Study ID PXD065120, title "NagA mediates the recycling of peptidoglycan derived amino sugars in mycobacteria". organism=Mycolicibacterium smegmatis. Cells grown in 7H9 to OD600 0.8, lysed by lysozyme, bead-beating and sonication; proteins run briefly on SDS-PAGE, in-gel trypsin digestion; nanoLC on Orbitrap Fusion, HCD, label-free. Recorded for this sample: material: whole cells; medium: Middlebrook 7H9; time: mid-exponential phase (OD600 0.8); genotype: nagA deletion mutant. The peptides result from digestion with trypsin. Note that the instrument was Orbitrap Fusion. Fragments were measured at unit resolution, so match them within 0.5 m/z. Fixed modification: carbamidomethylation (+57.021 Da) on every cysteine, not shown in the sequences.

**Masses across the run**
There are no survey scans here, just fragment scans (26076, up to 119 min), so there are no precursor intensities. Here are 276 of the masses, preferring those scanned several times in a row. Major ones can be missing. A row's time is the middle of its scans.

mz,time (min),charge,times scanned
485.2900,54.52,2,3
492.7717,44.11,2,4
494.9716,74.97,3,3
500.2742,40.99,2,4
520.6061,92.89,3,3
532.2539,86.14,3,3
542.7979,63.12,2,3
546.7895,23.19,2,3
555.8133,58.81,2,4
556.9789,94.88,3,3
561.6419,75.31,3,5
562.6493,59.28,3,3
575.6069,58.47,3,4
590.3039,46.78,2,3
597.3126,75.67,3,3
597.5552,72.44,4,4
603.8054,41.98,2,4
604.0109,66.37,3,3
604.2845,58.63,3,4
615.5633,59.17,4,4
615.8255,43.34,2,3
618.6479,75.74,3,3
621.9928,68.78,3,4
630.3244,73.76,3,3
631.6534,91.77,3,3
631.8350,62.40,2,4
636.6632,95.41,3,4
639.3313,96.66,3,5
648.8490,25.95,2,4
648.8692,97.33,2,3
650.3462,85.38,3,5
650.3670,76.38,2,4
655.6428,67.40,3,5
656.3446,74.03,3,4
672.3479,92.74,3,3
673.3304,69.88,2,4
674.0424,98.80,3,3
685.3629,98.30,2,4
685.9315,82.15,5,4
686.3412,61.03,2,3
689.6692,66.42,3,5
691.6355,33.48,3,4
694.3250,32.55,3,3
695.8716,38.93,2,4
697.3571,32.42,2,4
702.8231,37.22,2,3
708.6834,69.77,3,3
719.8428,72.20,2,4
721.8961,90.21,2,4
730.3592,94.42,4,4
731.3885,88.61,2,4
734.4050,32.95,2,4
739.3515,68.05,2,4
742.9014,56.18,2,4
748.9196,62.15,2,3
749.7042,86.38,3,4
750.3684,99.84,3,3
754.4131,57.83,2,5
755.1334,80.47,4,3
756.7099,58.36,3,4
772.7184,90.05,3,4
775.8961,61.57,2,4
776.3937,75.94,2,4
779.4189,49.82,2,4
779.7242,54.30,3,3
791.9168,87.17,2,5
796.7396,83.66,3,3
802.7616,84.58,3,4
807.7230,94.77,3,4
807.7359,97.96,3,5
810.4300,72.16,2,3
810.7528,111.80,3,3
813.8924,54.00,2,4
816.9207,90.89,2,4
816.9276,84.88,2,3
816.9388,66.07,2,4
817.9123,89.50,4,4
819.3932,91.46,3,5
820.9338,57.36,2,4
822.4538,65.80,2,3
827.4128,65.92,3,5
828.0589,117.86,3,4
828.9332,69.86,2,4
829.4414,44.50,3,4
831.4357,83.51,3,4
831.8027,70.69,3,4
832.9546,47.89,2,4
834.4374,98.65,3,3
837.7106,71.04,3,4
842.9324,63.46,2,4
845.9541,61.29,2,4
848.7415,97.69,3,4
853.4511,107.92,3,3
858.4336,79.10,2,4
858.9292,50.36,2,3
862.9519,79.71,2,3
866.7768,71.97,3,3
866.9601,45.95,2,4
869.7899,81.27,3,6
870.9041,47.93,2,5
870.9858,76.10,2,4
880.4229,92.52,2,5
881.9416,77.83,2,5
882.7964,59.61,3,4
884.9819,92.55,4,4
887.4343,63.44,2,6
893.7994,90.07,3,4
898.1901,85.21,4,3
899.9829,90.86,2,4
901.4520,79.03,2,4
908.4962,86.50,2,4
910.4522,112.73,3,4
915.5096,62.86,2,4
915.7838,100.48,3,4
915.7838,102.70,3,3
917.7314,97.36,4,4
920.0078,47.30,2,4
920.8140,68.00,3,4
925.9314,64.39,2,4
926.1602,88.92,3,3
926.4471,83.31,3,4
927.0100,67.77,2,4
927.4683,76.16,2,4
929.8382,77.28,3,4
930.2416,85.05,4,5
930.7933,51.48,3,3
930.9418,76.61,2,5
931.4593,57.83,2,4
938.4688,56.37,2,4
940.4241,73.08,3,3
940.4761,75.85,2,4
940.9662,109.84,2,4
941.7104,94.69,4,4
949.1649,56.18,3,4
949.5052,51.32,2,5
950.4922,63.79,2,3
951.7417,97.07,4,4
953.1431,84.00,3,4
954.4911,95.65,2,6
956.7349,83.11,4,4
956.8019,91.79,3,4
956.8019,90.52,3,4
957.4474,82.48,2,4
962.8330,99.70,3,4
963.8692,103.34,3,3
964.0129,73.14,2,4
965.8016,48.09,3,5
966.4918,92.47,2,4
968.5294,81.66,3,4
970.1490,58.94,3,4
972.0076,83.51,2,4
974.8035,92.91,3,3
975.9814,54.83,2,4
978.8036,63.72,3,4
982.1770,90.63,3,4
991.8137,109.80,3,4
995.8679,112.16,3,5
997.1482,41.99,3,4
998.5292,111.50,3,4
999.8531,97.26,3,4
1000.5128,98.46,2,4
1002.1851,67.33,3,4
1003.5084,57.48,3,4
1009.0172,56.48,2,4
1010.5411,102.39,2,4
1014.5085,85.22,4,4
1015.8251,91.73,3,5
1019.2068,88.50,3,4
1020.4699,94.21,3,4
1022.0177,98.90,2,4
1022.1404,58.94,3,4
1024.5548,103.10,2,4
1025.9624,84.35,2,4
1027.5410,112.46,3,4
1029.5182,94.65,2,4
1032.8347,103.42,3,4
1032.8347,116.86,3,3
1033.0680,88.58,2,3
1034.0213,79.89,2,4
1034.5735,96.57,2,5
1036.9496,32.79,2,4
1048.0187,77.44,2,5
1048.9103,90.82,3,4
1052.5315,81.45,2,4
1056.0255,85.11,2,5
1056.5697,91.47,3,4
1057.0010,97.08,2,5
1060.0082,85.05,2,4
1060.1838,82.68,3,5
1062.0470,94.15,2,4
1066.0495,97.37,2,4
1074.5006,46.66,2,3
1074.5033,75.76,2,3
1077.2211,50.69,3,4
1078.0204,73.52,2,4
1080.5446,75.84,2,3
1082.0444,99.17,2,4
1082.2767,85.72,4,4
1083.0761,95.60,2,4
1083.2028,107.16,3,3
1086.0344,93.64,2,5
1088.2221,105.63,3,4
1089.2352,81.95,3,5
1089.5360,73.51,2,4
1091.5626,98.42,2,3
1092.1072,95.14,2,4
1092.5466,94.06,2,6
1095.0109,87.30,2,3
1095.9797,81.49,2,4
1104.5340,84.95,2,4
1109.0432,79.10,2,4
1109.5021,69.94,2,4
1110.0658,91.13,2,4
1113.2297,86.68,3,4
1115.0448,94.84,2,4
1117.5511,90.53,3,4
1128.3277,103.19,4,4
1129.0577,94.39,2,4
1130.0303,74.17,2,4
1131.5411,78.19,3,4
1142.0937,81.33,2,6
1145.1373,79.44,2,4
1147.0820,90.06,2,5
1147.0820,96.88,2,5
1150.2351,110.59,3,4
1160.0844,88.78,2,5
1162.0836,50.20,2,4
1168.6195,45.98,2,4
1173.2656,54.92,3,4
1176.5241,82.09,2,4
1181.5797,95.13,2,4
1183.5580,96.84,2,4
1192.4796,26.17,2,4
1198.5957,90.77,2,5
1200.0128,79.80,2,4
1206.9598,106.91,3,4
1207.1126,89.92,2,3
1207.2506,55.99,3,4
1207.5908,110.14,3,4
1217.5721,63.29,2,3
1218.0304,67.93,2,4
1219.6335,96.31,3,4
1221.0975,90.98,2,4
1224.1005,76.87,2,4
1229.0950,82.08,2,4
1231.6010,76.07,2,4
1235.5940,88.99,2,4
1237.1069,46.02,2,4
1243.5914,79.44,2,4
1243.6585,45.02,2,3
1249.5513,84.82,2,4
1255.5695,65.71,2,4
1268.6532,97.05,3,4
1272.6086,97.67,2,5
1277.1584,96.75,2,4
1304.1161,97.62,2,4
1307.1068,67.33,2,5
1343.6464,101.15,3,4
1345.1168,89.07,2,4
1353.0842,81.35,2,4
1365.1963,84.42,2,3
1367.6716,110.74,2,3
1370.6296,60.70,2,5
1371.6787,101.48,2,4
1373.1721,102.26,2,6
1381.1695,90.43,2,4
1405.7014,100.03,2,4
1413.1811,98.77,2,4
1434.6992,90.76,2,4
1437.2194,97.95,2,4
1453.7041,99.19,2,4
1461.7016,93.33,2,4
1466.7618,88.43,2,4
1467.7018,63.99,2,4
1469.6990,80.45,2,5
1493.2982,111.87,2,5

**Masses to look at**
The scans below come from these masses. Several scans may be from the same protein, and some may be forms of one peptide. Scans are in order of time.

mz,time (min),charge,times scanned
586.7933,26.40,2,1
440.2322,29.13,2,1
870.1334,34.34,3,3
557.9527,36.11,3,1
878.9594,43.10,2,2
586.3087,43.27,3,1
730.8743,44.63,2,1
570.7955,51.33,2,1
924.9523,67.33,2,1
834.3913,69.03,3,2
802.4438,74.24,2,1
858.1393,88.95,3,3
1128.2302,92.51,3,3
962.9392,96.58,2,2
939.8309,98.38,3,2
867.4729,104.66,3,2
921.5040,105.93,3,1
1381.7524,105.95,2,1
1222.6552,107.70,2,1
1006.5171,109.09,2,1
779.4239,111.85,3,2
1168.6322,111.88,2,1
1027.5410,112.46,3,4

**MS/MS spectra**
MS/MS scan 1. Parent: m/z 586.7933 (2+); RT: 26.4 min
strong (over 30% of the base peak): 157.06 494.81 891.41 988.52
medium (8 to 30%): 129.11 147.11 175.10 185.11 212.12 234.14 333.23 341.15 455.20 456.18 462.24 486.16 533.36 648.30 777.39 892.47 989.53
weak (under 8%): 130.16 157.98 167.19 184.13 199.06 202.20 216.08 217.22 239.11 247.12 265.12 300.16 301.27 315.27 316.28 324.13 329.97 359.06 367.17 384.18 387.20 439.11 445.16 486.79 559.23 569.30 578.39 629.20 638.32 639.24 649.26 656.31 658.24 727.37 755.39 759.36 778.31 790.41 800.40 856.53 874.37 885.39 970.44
Identified fragments:
y1-H2O	129.11
y1	147.11
a2	157.06
b2-H2O	167.19
b2	185.11
y2-H2O	216.08
y2	234.14
y3-H2O	315.27
y3	333.23
y4-NH3	445.16
y4	462.24
y9++	494.81
y5	533.36
y6	648.30
y6 isotope	649.26
y7-H2O	759.36
y7	777.39
y7 isotope	778.31
y8-NH3	874.37
y8	891.41
y8 isotope	892.47
y9-H2O	970.44
y9	988.52
y9 isotope	989.53
Call: ALPNEDAEVSK
Assignment confidence: 99%
Source protein: Dihydrolipoyl dehydrogenase (lpd, I7FX95)

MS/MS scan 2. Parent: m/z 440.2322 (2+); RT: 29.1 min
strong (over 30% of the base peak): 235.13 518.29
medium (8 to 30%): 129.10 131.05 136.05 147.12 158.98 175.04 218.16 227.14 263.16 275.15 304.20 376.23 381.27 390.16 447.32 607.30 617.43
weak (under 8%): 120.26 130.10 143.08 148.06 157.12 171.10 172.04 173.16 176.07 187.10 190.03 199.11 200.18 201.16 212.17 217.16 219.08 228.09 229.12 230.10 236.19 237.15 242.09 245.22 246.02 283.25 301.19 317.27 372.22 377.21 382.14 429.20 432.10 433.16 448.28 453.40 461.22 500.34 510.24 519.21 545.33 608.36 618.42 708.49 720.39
Identified fragments:
y1-H2O	129.10
y1	147.12
y2-NH3	201.16
y2	218.16
a2	235.13
b2	263.16
y3	275.15
y4	376.23
y4 isotope	377.21
y5	447.32
y5 isotope	448.28
y6-H2O	500.34
y6	518.29
y6 isotope	519.21
y7	617.43
y7 isotope	618.42
Call: DFVAATGAK
Assignment confidence: 99%
Source protein: GMP synthase [glutamine-hydrolyzing] (guaA, A0QSV0)

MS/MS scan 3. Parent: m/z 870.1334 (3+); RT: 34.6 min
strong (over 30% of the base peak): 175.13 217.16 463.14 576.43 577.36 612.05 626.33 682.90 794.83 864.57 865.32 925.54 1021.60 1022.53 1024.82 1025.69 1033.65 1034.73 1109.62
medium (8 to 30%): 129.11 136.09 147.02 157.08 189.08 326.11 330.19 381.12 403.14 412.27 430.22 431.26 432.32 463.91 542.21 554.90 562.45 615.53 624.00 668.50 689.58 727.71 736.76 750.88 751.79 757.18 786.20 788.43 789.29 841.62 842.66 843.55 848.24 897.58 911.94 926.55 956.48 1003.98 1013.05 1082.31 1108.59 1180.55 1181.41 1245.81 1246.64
Identified fragments:
a1	129.11
imm Y	136.09
y1-H2O	157.08
y1	175.13
b8++ or y8++	463.14
y10++	554.90
b15+++ or y15+++	562.45
b10++	576.43
b11++	626.33
b13++	750.88
b7	788.43
b14++	794.83
y15++	842.66
prec-H2O+++	864.57
b16++	911.94
b8	925.54
b8 isotope	926.55
b18++	1003.98
y9	1021.60
y10	1108.59
y11	1245.81
Call: RLAGVQYHPEVLHSPHGQQVLSR
Assignment confidence: 99%
Source protein: GMP synthase [glutamine-hydrolyzing] (guaA, A0QSV0)

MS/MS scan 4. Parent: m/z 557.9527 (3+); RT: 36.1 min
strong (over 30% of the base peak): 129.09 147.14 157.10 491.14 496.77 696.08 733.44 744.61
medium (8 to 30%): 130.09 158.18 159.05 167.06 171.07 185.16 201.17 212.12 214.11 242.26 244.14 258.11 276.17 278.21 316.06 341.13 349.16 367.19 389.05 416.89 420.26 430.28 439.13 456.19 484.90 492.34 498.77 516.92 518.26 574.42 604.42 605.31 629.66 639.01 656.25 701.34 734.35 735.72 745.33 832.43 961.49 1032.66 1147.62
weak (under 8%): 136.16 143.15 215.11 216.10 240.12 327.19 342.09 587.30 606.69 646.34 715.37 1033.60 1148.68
Compared with scan 1, the neutral mass is about 499.26 Da heavier. Recurring here: that scan's b2 and y1. Shifted by that mass: that scan's y2 to 733.44 (y6 here), y3 to 832.43 (y7 here), y4 to 961.49 (y8 here), y5 to 1032.66 (y9 here), y6 to 1147.62 (y10 here).
Identified fragments:
y1-H2O	129.09
y1	147.14
a2	157.10
b2-H2O	167.06
b2	185.16
y2-H2O	258.11
y2	276.17
y6++	367.19
y3	389.05
y7++	416.89
y13+++	496.77
y9++	516.92
y4	518.26
y10++	574.42
y11++	639.01
y5	646.34
y12++	696.08
y6-H2O	715.37
y6	733.44
y6 isotope	734.35
y13++	744.61
y7	832.43
y8	961.49
y9	1032.66
y9 isotope	1033.60
y10	1147.62
y10 isotope	1148.68
Call: ALPNEDAEVSKEIEK
Assignment confidence: 99%
Source protein: Dihydrolipoyl dehydrogenase (lpd, I7FX95)

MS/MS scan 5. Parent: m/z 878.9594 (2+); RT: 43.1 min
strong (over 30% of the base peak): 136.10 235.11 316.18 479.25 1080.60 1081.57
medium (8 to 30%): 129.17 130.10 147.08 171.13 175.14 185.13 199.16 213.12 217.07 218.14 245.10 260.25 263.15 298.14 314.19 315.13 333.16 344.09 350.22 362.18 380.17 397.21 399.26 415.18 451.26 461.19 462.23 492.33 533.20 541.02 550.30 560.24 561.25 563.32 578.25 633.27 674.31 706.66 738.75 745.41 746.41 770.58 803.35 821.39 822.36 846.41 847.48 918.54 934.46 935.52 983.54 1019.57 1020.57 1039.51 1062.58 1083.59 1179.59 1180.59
Identified fragments:
y1-H2O	129.17
imm Y	136.10
y1	147.08
a2	235.11
b2-H2O	245.10
y2	260.25
b2	263.15
b3	350.22
a4	451.26
b4-H2O	461.19
b4	479.25
y9++	492.33
a5	550.30
b5-H2O	560.24
b5	578.25
y6	674.31
y7	745.41
y8	846.41
y9	983.54
y10	1080.60
y10 isotope	1081.57
b10	1083.59
y11	1179.59
Call: VYSEVVPHTAGVEEIK
Assignment confidence: 99%
Source protein: GMP synthase [glutamine-hydrolyzing] (guaA, A0QSV0)

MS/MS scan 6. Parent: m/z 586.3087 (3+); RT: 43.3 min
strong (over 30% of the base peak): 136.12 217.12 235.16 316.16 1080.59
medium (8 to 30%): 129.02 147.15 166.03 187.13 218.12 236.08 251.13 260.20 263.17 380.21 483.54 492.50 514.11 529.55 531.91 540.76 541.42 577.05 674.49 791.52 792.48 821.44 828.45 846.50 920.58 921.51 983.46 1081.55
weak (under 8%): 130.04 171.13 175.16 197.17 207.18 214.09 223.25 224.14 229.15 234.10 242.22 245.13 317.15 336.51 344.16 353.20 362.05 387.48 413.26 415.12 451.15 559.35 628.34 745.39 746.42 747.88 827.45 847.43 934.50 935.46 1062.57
The same neutral mass as scan 5, in a different charge state and at about the same time. Recurring here: that scan's y1, y2, y6, y7, y8, y9, y9++ and y10.
Identified fragments:
imm Y	136.12
y1	147.15
a2	235.16
y2-H2O	242.22
b2-H2O	245.13
y2	260.20
b2	263.17
y9++	492.50
y10-H2O++	531.91
y10++	540.76
y6	674.49
y7	745.39
y14++	747.88
y8-H2O	828.45
y8	846.50
y8 isotope	847.43
y9	983.46
y10-H2O	1062.57
y10	1080.59
y10 isotope	1081.55
Call: VYSEVVPHTAGVEEIK
Assignment confidence: 99%
Source protein: GMP synthase [glutamine-hydrolyzing] (guaA, A0QSV0)

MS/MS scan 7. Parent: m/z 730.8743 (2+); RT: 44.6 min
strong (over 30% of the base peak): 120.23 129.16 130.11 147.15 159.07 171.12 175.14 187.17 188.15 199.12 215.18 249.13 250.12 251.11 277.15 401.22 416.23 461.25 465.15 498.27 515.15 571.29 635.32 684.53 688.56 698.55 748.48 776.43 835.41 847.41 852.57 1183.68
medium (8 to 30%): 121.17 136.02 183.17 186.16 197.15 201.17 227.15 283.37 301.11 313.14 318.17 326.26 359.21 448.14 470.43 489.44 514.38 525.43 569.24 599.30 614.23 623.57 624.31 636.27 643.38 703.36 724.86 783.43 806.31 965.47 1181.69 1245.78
Identified fragments:
y1-H2O	129.16
y1	147.15
a2	171.12
y2-H2O	186.16
b2	199.12
y3-NH3	301.11
y3	318.17
a4	401.22
y4-NH3	448.14
y4	465.15
b6	614.23
y6	635.32
y6 isotope	636.27
y7	748.48
y8	847.41
Call: VVDDNAVIGIM[Oxidation]NGK
Assignment confidence: 99%
Source protein: DUF4334 domain-containing protein (MSMEG_6352, A0R5X9)

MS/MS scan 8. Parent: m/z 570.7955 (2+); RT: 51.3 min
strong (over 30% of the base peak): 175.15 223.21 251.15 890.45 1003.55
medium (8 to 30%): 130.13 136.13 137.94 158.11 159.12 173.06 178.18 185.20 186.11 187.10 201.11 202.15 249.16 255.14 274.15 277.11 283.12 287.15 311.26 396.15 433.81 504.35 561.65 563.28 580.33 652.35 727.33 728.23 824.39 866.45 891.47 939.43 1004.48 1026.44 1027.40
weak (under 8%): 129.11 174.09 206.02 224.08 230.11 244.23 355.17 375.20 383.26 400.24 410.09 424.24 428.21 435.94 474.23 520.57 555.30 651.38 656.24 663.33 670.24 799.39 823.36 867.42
Identified fragments:
imm Y	136.13
y1-NH3	158.11
y1	175.15
a2	223.21
b2	251.15
y2-NH3	287.15
y5-H2O++	355.17
b3-H2O	396.15
y3-NH3	400.24
prec-H2O++	561.65
y4-NH3	563.28
y4	580.33
y5	727.33
y5 isotope	728.23
y6	890.45
y6 isotope	891.47
y7	1003.55
y7 isotope	1004.48
Call: HLYFYLER
Assignment confidence: 99%
Source protein: DUF4334 domain-containing protein (MSMEG_6352, A0R5X9)

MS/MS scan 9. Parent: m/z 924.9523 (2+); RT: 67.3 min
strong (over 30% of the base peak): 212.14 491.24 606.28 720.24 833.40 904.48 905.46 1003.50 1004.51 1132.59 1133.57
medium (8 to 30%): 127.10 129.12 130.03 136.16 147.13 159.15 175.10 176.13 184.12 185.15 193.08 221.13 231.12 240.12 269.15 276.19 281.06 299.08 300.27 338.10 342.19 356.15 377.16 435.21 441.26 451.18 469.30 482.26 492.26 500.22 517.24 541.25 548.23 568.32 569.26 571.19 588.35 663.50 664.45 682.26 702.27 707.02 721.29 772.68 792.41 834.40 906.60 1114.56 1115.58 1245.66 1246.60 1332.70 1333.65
Identified fragments:
y1-H2O	129.12
y1	147.13
a2	221.13
b2-H2O	231.12
y2	276.19
y3	377.16
y5	491.24
y5 isotope	492.26
b5-NH3	500.22
b5	517.24
y6	606.28
y7-H2O	702.27
y7	720.24
y15++	772.68
y8	833.40
y8 isotope	834.40
y9	904.48
y9 isotope	905.46
y10	1003.50
y10 isotope	1004.51
y11-H2O	1114.56
y11-NH3	1115.58
y11	1132.59
y11 isotope	1133.57
y12	1245.66
y12 isotope	1246.60
y13	1332.70
y13 isotope	1333.65
Call: FTGPNSLEVALNDGGTEK
Assignment confidence: 99%
Source protein: Dihydrolipoyl dehydrogenase (lpd, I7FX95)

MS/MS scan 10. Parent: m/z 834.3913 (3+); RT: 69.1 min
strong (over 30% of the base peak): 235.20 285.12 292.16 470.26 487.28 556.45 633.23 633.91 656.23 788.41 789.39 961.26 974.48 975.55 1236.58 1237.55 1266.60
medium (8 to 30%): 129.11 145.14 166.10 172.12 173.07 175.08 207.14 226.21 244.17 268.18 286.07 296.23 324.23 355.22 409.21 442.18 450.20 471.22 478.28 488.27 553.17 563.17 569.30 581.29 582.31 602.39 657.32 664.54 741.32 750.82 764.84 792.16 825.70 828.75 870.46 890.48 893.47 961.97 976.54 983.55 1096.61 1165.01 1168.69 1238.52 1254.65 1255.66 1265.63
Identified fragments:
a2	145.14
y1	175.08
y4++	244.17
y2-H2O	285.12
y4-NH3	470.26
y4-NH3 isotope	471.22
y4	487.28
y4 isotope	488.27
y8++	556.45
b6-H2O	563.17
b6	581.29
b6 isotope	582.31
y5	602.39
b16++	764.84
y6	788.41
y6 isotope	789.39
prec-H2O+++	828.75
b10	893.47
y17++	961.26
y7	974.48
y7 isotope	975.55
y21++	1165.01
y9	1168.69
b13	1236.58
b13 isotope	1237.55
y10	1265.63
Call: TASSPHPGGTEVDPGHWWDALQR
Assignment confidence: 99%
Source protein: Xylulose kinase (xylB, I7G1I7)

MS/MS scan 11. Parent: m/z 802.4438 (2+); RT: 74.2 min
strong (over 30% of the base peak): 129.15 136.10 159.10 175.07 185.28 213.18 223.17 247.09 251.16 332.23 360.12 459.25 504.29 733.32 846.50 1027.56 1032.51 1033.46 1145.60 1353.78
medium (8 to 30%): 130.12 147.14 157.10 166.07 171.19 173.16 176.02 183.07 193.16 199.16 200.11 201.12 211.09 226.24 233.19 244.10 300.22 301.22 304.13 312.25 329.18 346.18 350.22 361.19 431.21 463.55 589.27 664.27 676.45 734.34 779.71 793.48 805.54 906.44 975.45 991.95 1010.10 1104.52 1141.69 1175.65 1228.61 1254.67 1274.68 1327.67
Identified fragments:
y1-H2O	157.10
y1	175.07
a2	223.17
b2-H2O	233.19
b2	251.16
y2	304.13
b3-H2O	332.23
b3	350.22
y3	361.19
y5	589.27
prec-H2O++	793.48
y9	1027.56
y10	1141.69
y11	1254.67
y12	1353.78
Call: HLVLNPIIDIDGER
Assignment confidence: 99%
Source protein: SnoaL-like domain-containing protein (MSMEG_1581, A0QSS2)

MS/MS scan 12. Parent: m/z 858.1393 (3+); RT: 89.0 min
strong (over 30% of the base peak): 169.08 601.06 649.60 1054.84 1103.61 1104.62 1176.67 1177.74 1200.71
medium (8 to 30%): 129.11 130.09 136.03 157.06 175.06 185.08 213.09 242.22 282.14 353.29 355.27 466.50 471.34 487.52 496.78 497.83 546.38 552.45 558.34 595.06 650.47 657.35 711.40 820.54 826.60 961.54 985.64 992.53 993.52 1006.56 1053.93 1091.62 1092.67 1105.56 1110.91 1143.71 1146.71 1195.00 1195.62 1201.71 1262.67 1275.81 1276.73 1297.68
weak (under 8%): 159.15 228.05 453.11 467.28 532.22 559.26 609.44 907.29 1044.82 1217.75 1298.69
Identified fragments:
imm Y	136.03
y1-H2O or a2	157.06
imm W	159.15
y1	175.06
b2	185.08
y2-H2O	228.05
b3	282.14
b4	353.29
y11++	552.45
y6	558.34
y12++	601.06
y13++	649.60
y7	657.35
y8	820.54
y10	1006.56
y11	1103.61
y11 isotope	1104.62
y21++	1110.91
b11	1176.67
b11 isotope	1177.74
y23++	1195.00
y12	1200.71
y12 isotope	1201.71
b12	1275.81
y13	1297.68
y13 isotope	1298.69
Call: IAPAIWGRPVDVPPPGEYVALGAAR
Assignment confidence: 99%
Source protein: Xylulose kinase (xylB, I7G1I7)

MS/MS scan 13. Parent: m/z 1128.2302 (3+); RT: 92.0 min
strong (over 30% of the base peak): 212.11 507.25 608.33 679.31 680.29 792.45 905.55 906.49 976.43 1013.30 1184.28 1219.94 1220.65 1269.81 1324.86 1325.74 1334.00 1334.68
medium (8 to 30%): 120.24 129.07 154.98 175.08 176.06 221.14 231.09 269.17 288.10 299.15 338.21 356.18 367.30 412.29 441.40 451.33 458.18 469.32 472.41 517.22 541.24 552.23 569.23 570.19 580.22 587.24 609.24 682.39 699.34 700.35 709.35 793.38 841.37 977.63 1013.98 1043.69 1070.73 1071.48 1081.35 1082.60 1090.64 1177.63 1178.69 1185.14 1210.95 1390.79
Identified fragments:
y1	175.08
a2	221.14
b2-H2O	231.09
b3-H2O	288.10
y5	507.25
b5	517.22
b6-NH3	587.24
y6	608.33
y6 isotope	609.24
y7	679.31
y7 isotope	680.29
b7-H2O	699.34
y8	792.45
y8 isotope	793.38
y16++	841.37
y9	905.55
y9 isotope	906.49
y10	976.43
y10 isotope	977.63
y20++	1013.30
y21++	1070.73
y11	1090.64
y12	1177.63
y23++	1184.28
y24++	1219.94
y13 or y26-H2O++	1324.86
y26++	1334.00
Call: FTGPNSLEVALNDGGTEKVEFSNAIIATGSSTR
Assignment confidence: 99%
Source protein: Dihydrolipoyl dehydrogenase (lpd, I7FX95)

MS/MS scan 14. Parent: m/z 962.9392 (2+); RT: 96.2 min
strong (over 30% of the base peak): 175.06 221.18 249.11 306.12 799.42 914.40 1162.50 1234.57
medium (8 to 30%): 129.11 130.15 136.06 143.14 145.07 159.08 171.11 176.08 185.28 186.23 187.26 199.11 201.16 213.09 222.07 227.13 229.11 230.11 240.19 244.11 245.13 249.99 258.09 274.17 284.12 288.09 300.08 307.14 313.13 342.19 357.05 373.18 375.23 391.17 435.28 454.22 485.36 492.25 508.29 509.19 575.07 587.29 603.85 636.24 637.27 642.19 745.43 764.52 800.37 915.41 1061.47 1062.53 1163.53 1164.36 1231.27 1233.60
Identified fragments:
imm Y	136.06
y1	175.06
a2	221.18
b2	249.11
b3-H2O	288.09
b3	306.12
a4	391.17
y4	508.29
y6	636.24
b8-H2O	745.43
y7	799.42
y7 isotope	800.37
y8	914.40
y8 isotope	915.41
y9	1061.47
y10	1162.50
y10 isotope	1163.53
y11	1233.60
Call: TFGISGEATFDYGAAFDR
Assignment confidence: 99%
Source protein: Dihydrolipoyl dehydrogenase (lpd, I7FX95)

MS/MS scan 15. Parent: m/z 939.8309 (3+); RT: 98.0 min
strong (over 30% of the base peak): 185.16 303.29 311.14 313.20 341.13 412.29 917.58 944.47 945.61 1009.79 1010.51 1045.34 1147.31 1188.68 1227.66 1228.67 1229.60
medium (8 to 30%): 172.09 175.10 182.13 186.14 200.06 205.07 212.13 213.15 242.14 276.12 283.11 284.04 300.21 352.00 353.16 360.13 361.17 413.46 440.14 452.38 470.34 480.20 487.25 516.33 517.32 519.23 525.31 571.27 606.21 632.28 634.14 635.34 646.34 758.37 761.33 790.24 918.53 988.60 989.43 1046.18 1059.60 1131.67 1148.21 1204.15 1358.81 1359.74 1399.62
Identified fragments:
a2	185.16
b2	213.15
y2	303.29
a3	313.20
b3	341.13
b4	412.29
b4 isotope	413.46
y4	519.23
b5	525.31
y5	632.28
y6 or y14++	761.33
y15++	790.24
y8	917.58
y8 isotope	918.53
y9	988.60
y9 isotope	989.43
y19++	1009.79
y20++	1045.34
y10	1059.60
y22++	1147.31
y11	1188.68
y13	1358.81
Call: VLQAIGFAPNVEGYGLEAAGVELTDRK
Assignment confidence: 99%
Source protein: Dihydrolipoyl dehydrogenase (lpd, I7FX95)

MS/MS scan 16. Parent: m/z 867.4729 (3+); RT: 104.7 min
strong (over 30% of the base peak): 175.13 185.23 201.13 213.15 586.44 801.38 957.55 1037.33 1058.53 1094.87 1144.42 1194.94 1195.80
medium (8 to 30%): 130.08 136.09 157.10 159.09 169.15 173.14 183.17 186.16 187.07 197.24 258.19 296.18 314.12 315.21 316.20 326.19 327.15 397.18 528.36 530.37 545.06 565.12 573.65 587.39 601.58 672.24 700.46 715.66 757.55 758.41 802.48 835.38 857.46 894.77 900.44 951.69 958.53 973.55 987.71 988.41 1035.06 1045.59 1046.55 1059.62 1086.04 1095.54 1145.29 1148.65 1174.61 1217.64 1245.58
Identified fragments:
y1-H2O	157.10
y1	175.13
a2	185.23
b2	213.15
b3-H2O	296.18
b3	314.12
b5	528.36
y5 or y11++	586.44
y6	700.46
b13++	715.66
y7	801.38
y7 isotope	802.48
y16++	894.77
y8	900.44
y9	957.55
y9 isotope	958.53
y18++	987.71
y19++	1037.33
y10	1058.53
y10 isotope	1059.62
y20++	1094.87
y21++	1144.42
y22++	1194.94
Call: LVTVDVADRFLEALTGVTNPEGKR
Assignment confidence: 99%
Source protein: GMP synthase [glutamine-hydrolyzing] (guaA, A0QSV0)

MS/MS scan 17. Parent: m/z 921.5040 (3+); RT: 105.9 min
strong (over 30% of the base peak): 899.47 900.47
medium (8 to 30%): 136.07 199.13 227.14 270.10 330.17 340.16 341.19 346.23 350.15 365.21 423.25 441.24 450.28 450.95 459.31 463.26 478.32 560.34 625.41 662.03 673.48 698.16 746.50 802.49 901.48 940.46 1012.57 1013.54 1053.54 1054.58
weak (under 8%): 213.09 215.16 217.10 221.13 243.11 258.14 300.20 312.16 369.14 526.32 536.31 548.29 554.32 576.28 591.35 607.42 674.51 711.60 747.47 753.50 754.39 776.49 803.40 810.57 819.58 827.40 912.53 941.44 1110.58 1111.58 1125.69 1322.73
Identified fragments:
imm Y	136.07
b2	221.13
y2-NH3	258.14
y3	346.23
b3	350.15
y4-H2O or y8-H2O++	441.24
y8++	450.28
y4	459.31
b4	463.26
a5	548.29
y5	560.34
b5	576.28
b13++	662.03
y6	673.48
y6 isotope	674.51
b14++	711.60
y7	802.49
y7 isotope	803.40
b16++	819.58
b8	827.40
y8	899.47
y8 isotope	900.47
b9	940.46
b9 isotope	941.44
y9	1012.57
y9 isotope	1013.54
b10	1053.54
b11	1110.58
y10	1125.69
b13	1322.73
Call: YGELLGGHLIGPDVSELLPELTLAQK
Assignment confidence: 99%
Source protein: Dihydrolipoyl dehydrogenase (lpd, I7FX95)

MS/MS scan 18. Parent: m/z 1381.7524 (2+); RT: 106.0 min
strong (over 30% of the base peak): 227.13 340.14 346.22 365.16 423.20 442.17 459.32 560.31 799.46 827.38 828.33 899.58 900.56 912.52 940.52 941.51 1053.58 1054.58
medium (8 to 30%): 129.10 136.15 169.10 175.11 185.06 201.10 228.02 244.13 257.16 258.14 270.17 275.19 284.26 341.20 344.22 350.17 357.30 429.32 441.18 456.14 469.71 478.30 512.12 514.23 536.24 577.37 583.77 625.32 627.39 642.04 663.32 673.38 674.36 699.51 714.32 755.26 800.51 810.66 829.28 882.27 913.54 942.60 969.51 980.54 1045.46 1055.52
Same neutral mass as scan 17, in a different charge state and at about the same time. Shared peaks include that scan's b8, b9, b10, y3, y4, y5, y6 and y8.
Identified fragments:
y1-H2O	129.10
y2-H2O	257.16
y2-NH3	258.14
y2	275.19
y3	346.22
b3	350.17
y4	459.32
y5	560.31
y6	673.38
a8	799.46
b8	827.38
y8	899.58
y8 isotope	900.56
b9	940.52
b10	1053.58
Call: YGELLGGHLIGPDVSELLPELTLAQK
Assignment confidence: 90%
Source protein: Dihydrolipoyl dehydrogenase (lpd, I7FX95)

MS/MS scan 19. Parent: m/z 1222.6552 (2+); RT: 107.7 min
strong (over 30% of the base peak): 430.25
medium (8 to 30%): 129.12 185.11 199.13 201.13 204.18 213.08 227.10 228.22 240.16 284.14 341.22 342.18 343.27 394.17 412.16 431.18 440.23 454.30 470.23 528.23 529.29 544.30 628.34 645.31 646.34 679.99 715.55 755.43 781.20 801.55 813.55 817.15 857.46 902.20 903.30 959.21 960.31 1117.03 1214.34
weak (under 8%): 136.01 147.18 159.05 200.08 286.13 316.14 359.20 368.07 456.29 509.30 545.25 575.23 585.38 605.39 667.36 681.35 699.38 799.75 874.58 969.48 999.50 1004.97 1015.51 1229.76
Against scan 16, this peptide measures about 156.10 Da lighter. Shared peaks include scan 16's b2, b5 and b13++. Shifted by that mass, divided by the ion's charge: scan 16's y6 to 544.30 (y5 here), y7 to 645.31 (y6 here), y9 to 801.55 (y8 here), y19++ to 959.21 (y18++ here).
Identified fragments:
y1-H2O	129.12
y1	147.18
a2	185.11
y2	204.18
b2	213.08
a3	286.13
y3-NH3	316.14
y4-H2O	412.16
y4	430.25
y4 isotope	431.18
b5	528.23
y5	544.30
y5 isotope	545.25
y6-NH3	628.34
y6	645.31
b12++	679.99
b13++	715.55
y8	801.55
b8	813.55
y18++	959.21
b9	969.48
y10	1015.51
b11	1229.76
Call: LVTVDVADRFLEALTGVTNPEGK
Assignment confidence: 99%
Source protein: GMP synthase [glutamine-hydrolyzing] (guaA, A0QSV0)

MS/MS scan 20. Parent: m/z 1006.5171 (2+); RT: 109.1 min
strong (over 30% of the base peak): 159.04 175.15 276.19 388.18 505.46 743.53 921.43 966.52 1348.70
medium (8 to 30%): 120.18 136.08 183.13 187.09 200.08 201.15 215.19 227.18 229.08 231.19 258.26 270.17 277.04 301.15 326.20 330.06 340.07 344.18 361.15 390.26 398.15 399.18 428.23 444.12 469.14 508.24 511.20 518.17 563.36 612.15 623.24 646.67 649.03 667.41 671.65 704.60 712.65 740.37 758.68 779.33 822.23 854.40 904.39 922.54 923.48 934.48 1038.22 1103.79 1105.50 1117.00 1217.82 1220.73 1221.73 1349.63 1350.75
Identified fragments:
imm F	120.18
y1	175.15
y2-H2O or b3-H2O	258.26
y2 or b3	276.19
b6	563.36
y13++	646.67
y7	779.33
y9	921.43
y9 isotope	922.54
y12	1220.73
y14	1348.70
y14 isotope	1349.63
Call: GAFMGVTGADAIAALFAATTR
Assignment confidence: 99%
Source protein: SnoaL-like domain-containing protein (MSMEG_1581, A0QSS2)

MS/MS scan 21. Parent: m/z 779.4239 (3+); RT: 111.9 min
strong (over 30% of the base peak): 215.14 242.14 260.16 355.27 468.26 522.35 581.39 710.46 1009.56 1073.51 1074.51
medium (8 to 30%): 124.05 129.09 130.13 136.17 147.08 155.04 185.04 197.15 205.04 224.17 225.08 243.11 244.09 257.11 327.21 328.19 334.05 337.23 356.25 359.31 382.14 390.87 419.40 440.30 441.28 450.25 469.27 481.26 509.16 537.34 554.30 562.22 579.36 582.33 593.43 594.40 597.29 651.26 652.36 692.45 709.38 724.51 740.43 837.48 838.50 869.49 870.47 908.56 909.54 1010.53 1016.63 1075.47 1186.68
Identified fragments:
y1-H2O	129.09
imm Y	136.17
y1	147.08
a2	215.14
y2-H2O	242.14
y2	260.16
y3	359.31
y4	522.35
y9++	537.34
b6-H2O	579.36
y5	593.43
b6	597.29
b7-H2O	692.45
b7	710.46
y6	740.43
y7	869.49
y8	1016.63
y9	1073.51
y9 isotope	1074.51
y10	1186.68
Call: ELPGSIIIAGAGAIGM[Oxidation]EFAYVLK
Assignment confidence: 99%
Source protein: Dihydrolipoyl dehydrogenase (lpd, I7FX95)

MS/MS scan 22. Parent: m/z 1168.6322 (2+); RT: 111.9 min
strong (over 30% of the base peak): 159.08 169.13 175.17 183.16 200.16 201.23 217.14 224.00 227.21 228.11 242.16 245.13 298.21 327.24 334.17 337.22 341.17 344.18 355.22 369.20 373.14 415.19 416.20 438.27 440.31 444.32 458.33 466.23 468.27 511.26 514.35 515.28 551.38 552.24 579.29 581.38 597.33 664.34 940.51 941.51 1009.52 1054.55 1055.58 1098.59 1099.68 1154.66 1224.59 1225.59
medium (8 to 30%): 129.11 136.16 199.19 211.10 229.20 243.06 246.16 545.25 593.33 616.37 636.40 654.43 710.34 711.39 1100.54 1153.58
The same neutral mass as scan 21, at another charge and at about the same time. Shared peaks include that scan's b6, b7 and y5.
Identified fragments:
y1-H2O	129.11
imm Y	136.16
y2-H2O	242.16
y3-H2O	341.17
b5-H2O	466.23
b6-H2O	579.29
y5	593.33
b6	597.33
b7	710.34
Call: ELPGSIIIAGAGAIGM[Oxidation]EFAYVLK
Assignment confidence: 60%
Source protein: Dihydrolipoyl dehydrogenase (lpd, I7FX95), if the peptide is right

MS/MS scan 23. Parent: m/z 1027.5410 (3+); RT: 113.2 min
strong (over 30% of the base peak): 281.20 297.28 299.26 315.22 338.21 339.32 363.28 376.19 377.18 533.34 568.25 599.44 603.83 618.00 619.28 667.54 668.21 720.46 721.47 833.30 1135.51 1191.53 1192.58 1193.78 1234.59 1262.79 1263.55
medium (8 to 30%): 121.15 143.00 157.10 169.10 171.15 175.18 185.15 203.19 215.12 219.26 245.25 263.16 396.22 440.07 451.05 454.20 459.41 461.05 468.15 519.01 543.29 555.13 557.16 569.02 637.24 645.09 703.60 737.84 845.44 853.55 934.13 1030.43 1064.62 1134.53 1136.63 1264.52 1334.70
Identified fragments:
y1-H2O	157.10
y1	175.18
y2	338.21
b11++ or y10++	568.25
b12++	618.00
b13++	667.54
y6	720.46
y7	833.30
b8-NH3	845.44
b17++	853.55
b10	1064.62
y10	1134.53
b11	1135.51
b11 isotope	1136.63
y11	1191.53
b12	1234.59
y12	1262.79
Call: LQLAHVAEAMAVVAAETIAGAETLPLGDYR
Assignment confidence: 90%
Source protein: Dihydrolipoyl dehydrogenase (lpd, I7FX95)

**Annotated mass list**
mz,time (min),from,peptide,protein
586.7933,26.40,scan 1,ALPNEDAEVSK,lpd
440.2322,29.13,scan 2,DFVAATGAK,guaA
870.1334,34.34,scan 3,RLAGVQYHPEVLHSPHGQQVLSR,guaA
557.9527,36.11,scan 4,ALPNEDAEVSKEIEK,lpd
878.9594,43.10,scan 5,VYSEVVPHTAGVEEIK,guaA
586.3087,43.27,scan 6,VYSEVVPHTAGVEEIK,guaA
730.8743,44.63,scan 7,VVDDNAVIGIM[Oxidation]NGK,DUF4334 domain-containing protein (A0R5X9)
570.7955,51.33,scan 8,HLYFYLER,DUF4334 domain-containing protein (A0R5X9)
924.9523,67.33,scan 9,FTGPNSLEVALNDGGTEK,lpd
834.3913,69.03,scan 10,TASSPHPGGTEVDPGHWWDALQR,xylB
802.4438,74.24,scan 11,HLVLNPIIDIDGER,SnoaL-like domain-containing protein (A0QSS2)
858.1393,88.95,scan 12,IAPAIWGRPVDVPPPGEYVALGAAR,xylB
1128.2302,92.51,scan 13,FTGPNSLEVALNDGGTEKVEFSNAIIATGSSTR,lpd
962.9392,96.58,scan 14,TFGISGEATFDYGAAFDR,lpd
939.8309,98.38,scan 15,VLQAIGFAPNVEGYGLEAAGVELTDRK,lpd
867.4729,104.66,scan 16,LVTVDVADRFLEALTGVTNPEGKR,guaA
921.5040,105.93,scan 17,YGELLGGHLIGPDVSELLPELTLAQK,lpd
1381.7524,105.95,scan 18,YGELLGGHLIGPDVSELLPELTLAQK,lpd
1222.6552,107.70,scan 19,LVTVDVADRFLEALTGVTNPEGK,guaA
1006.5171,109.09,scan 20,GAFMGVTGADAIAALFAATTR,SnoaL-like domain-containing protein (A0QSS2)
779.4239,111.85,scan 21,ELPGSIIIAGAGAIGM[Oxidation]EFAYVLK,lpd
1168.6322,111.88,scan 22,ELPGSIIIAGAGAIGM[Oxidation]EFAYVLK (uncertain),"lpd, if the peptide is right"
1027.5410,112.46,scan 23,LQLAHVAEAMAVVAAETIAGAETLPLGDYR,lpd

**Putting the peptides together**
- Scans 1, 4, 9, 13, 14, 15, 17, 18, 21 and 23: 9 peptides of Dihydrolipoyl dehydrogenase (lpd, I7FX95). These scans cover residues 68-85, 115-147, 169-191, 206-220, 263-289, 314-343 and 403-428 of its 464 residues. Scan 22 may belong here too.
- Scans 2, 3, 5, 6, 16 and 19: 5 peptides of GMP synthase [glutamine-hydrolyzing] (guaA, A0QSV0). These scans cover residues 31-46, 164-186 and 266-298 of its 520 residues.
- Scans 7 and 8: 2 peptides of DUF4334 domain-containing protein (MSMEG_6352, A0R5X9). These scans cover residues 124-137 and 149-156 of its 157 residues.
- Scans 10 and 12: 2 peptides of Xylulose kinase (xylB, I7G1I7). These scans cover residues 29-51 and 396-420 of its 465 residues.
- Scans 11 and 20: 2 peptides of SnoaL-like domain-containing protein (MSMEG_1581, A0QSS2). These scans cover residues 38-58 and 71-84 of its 149 residues.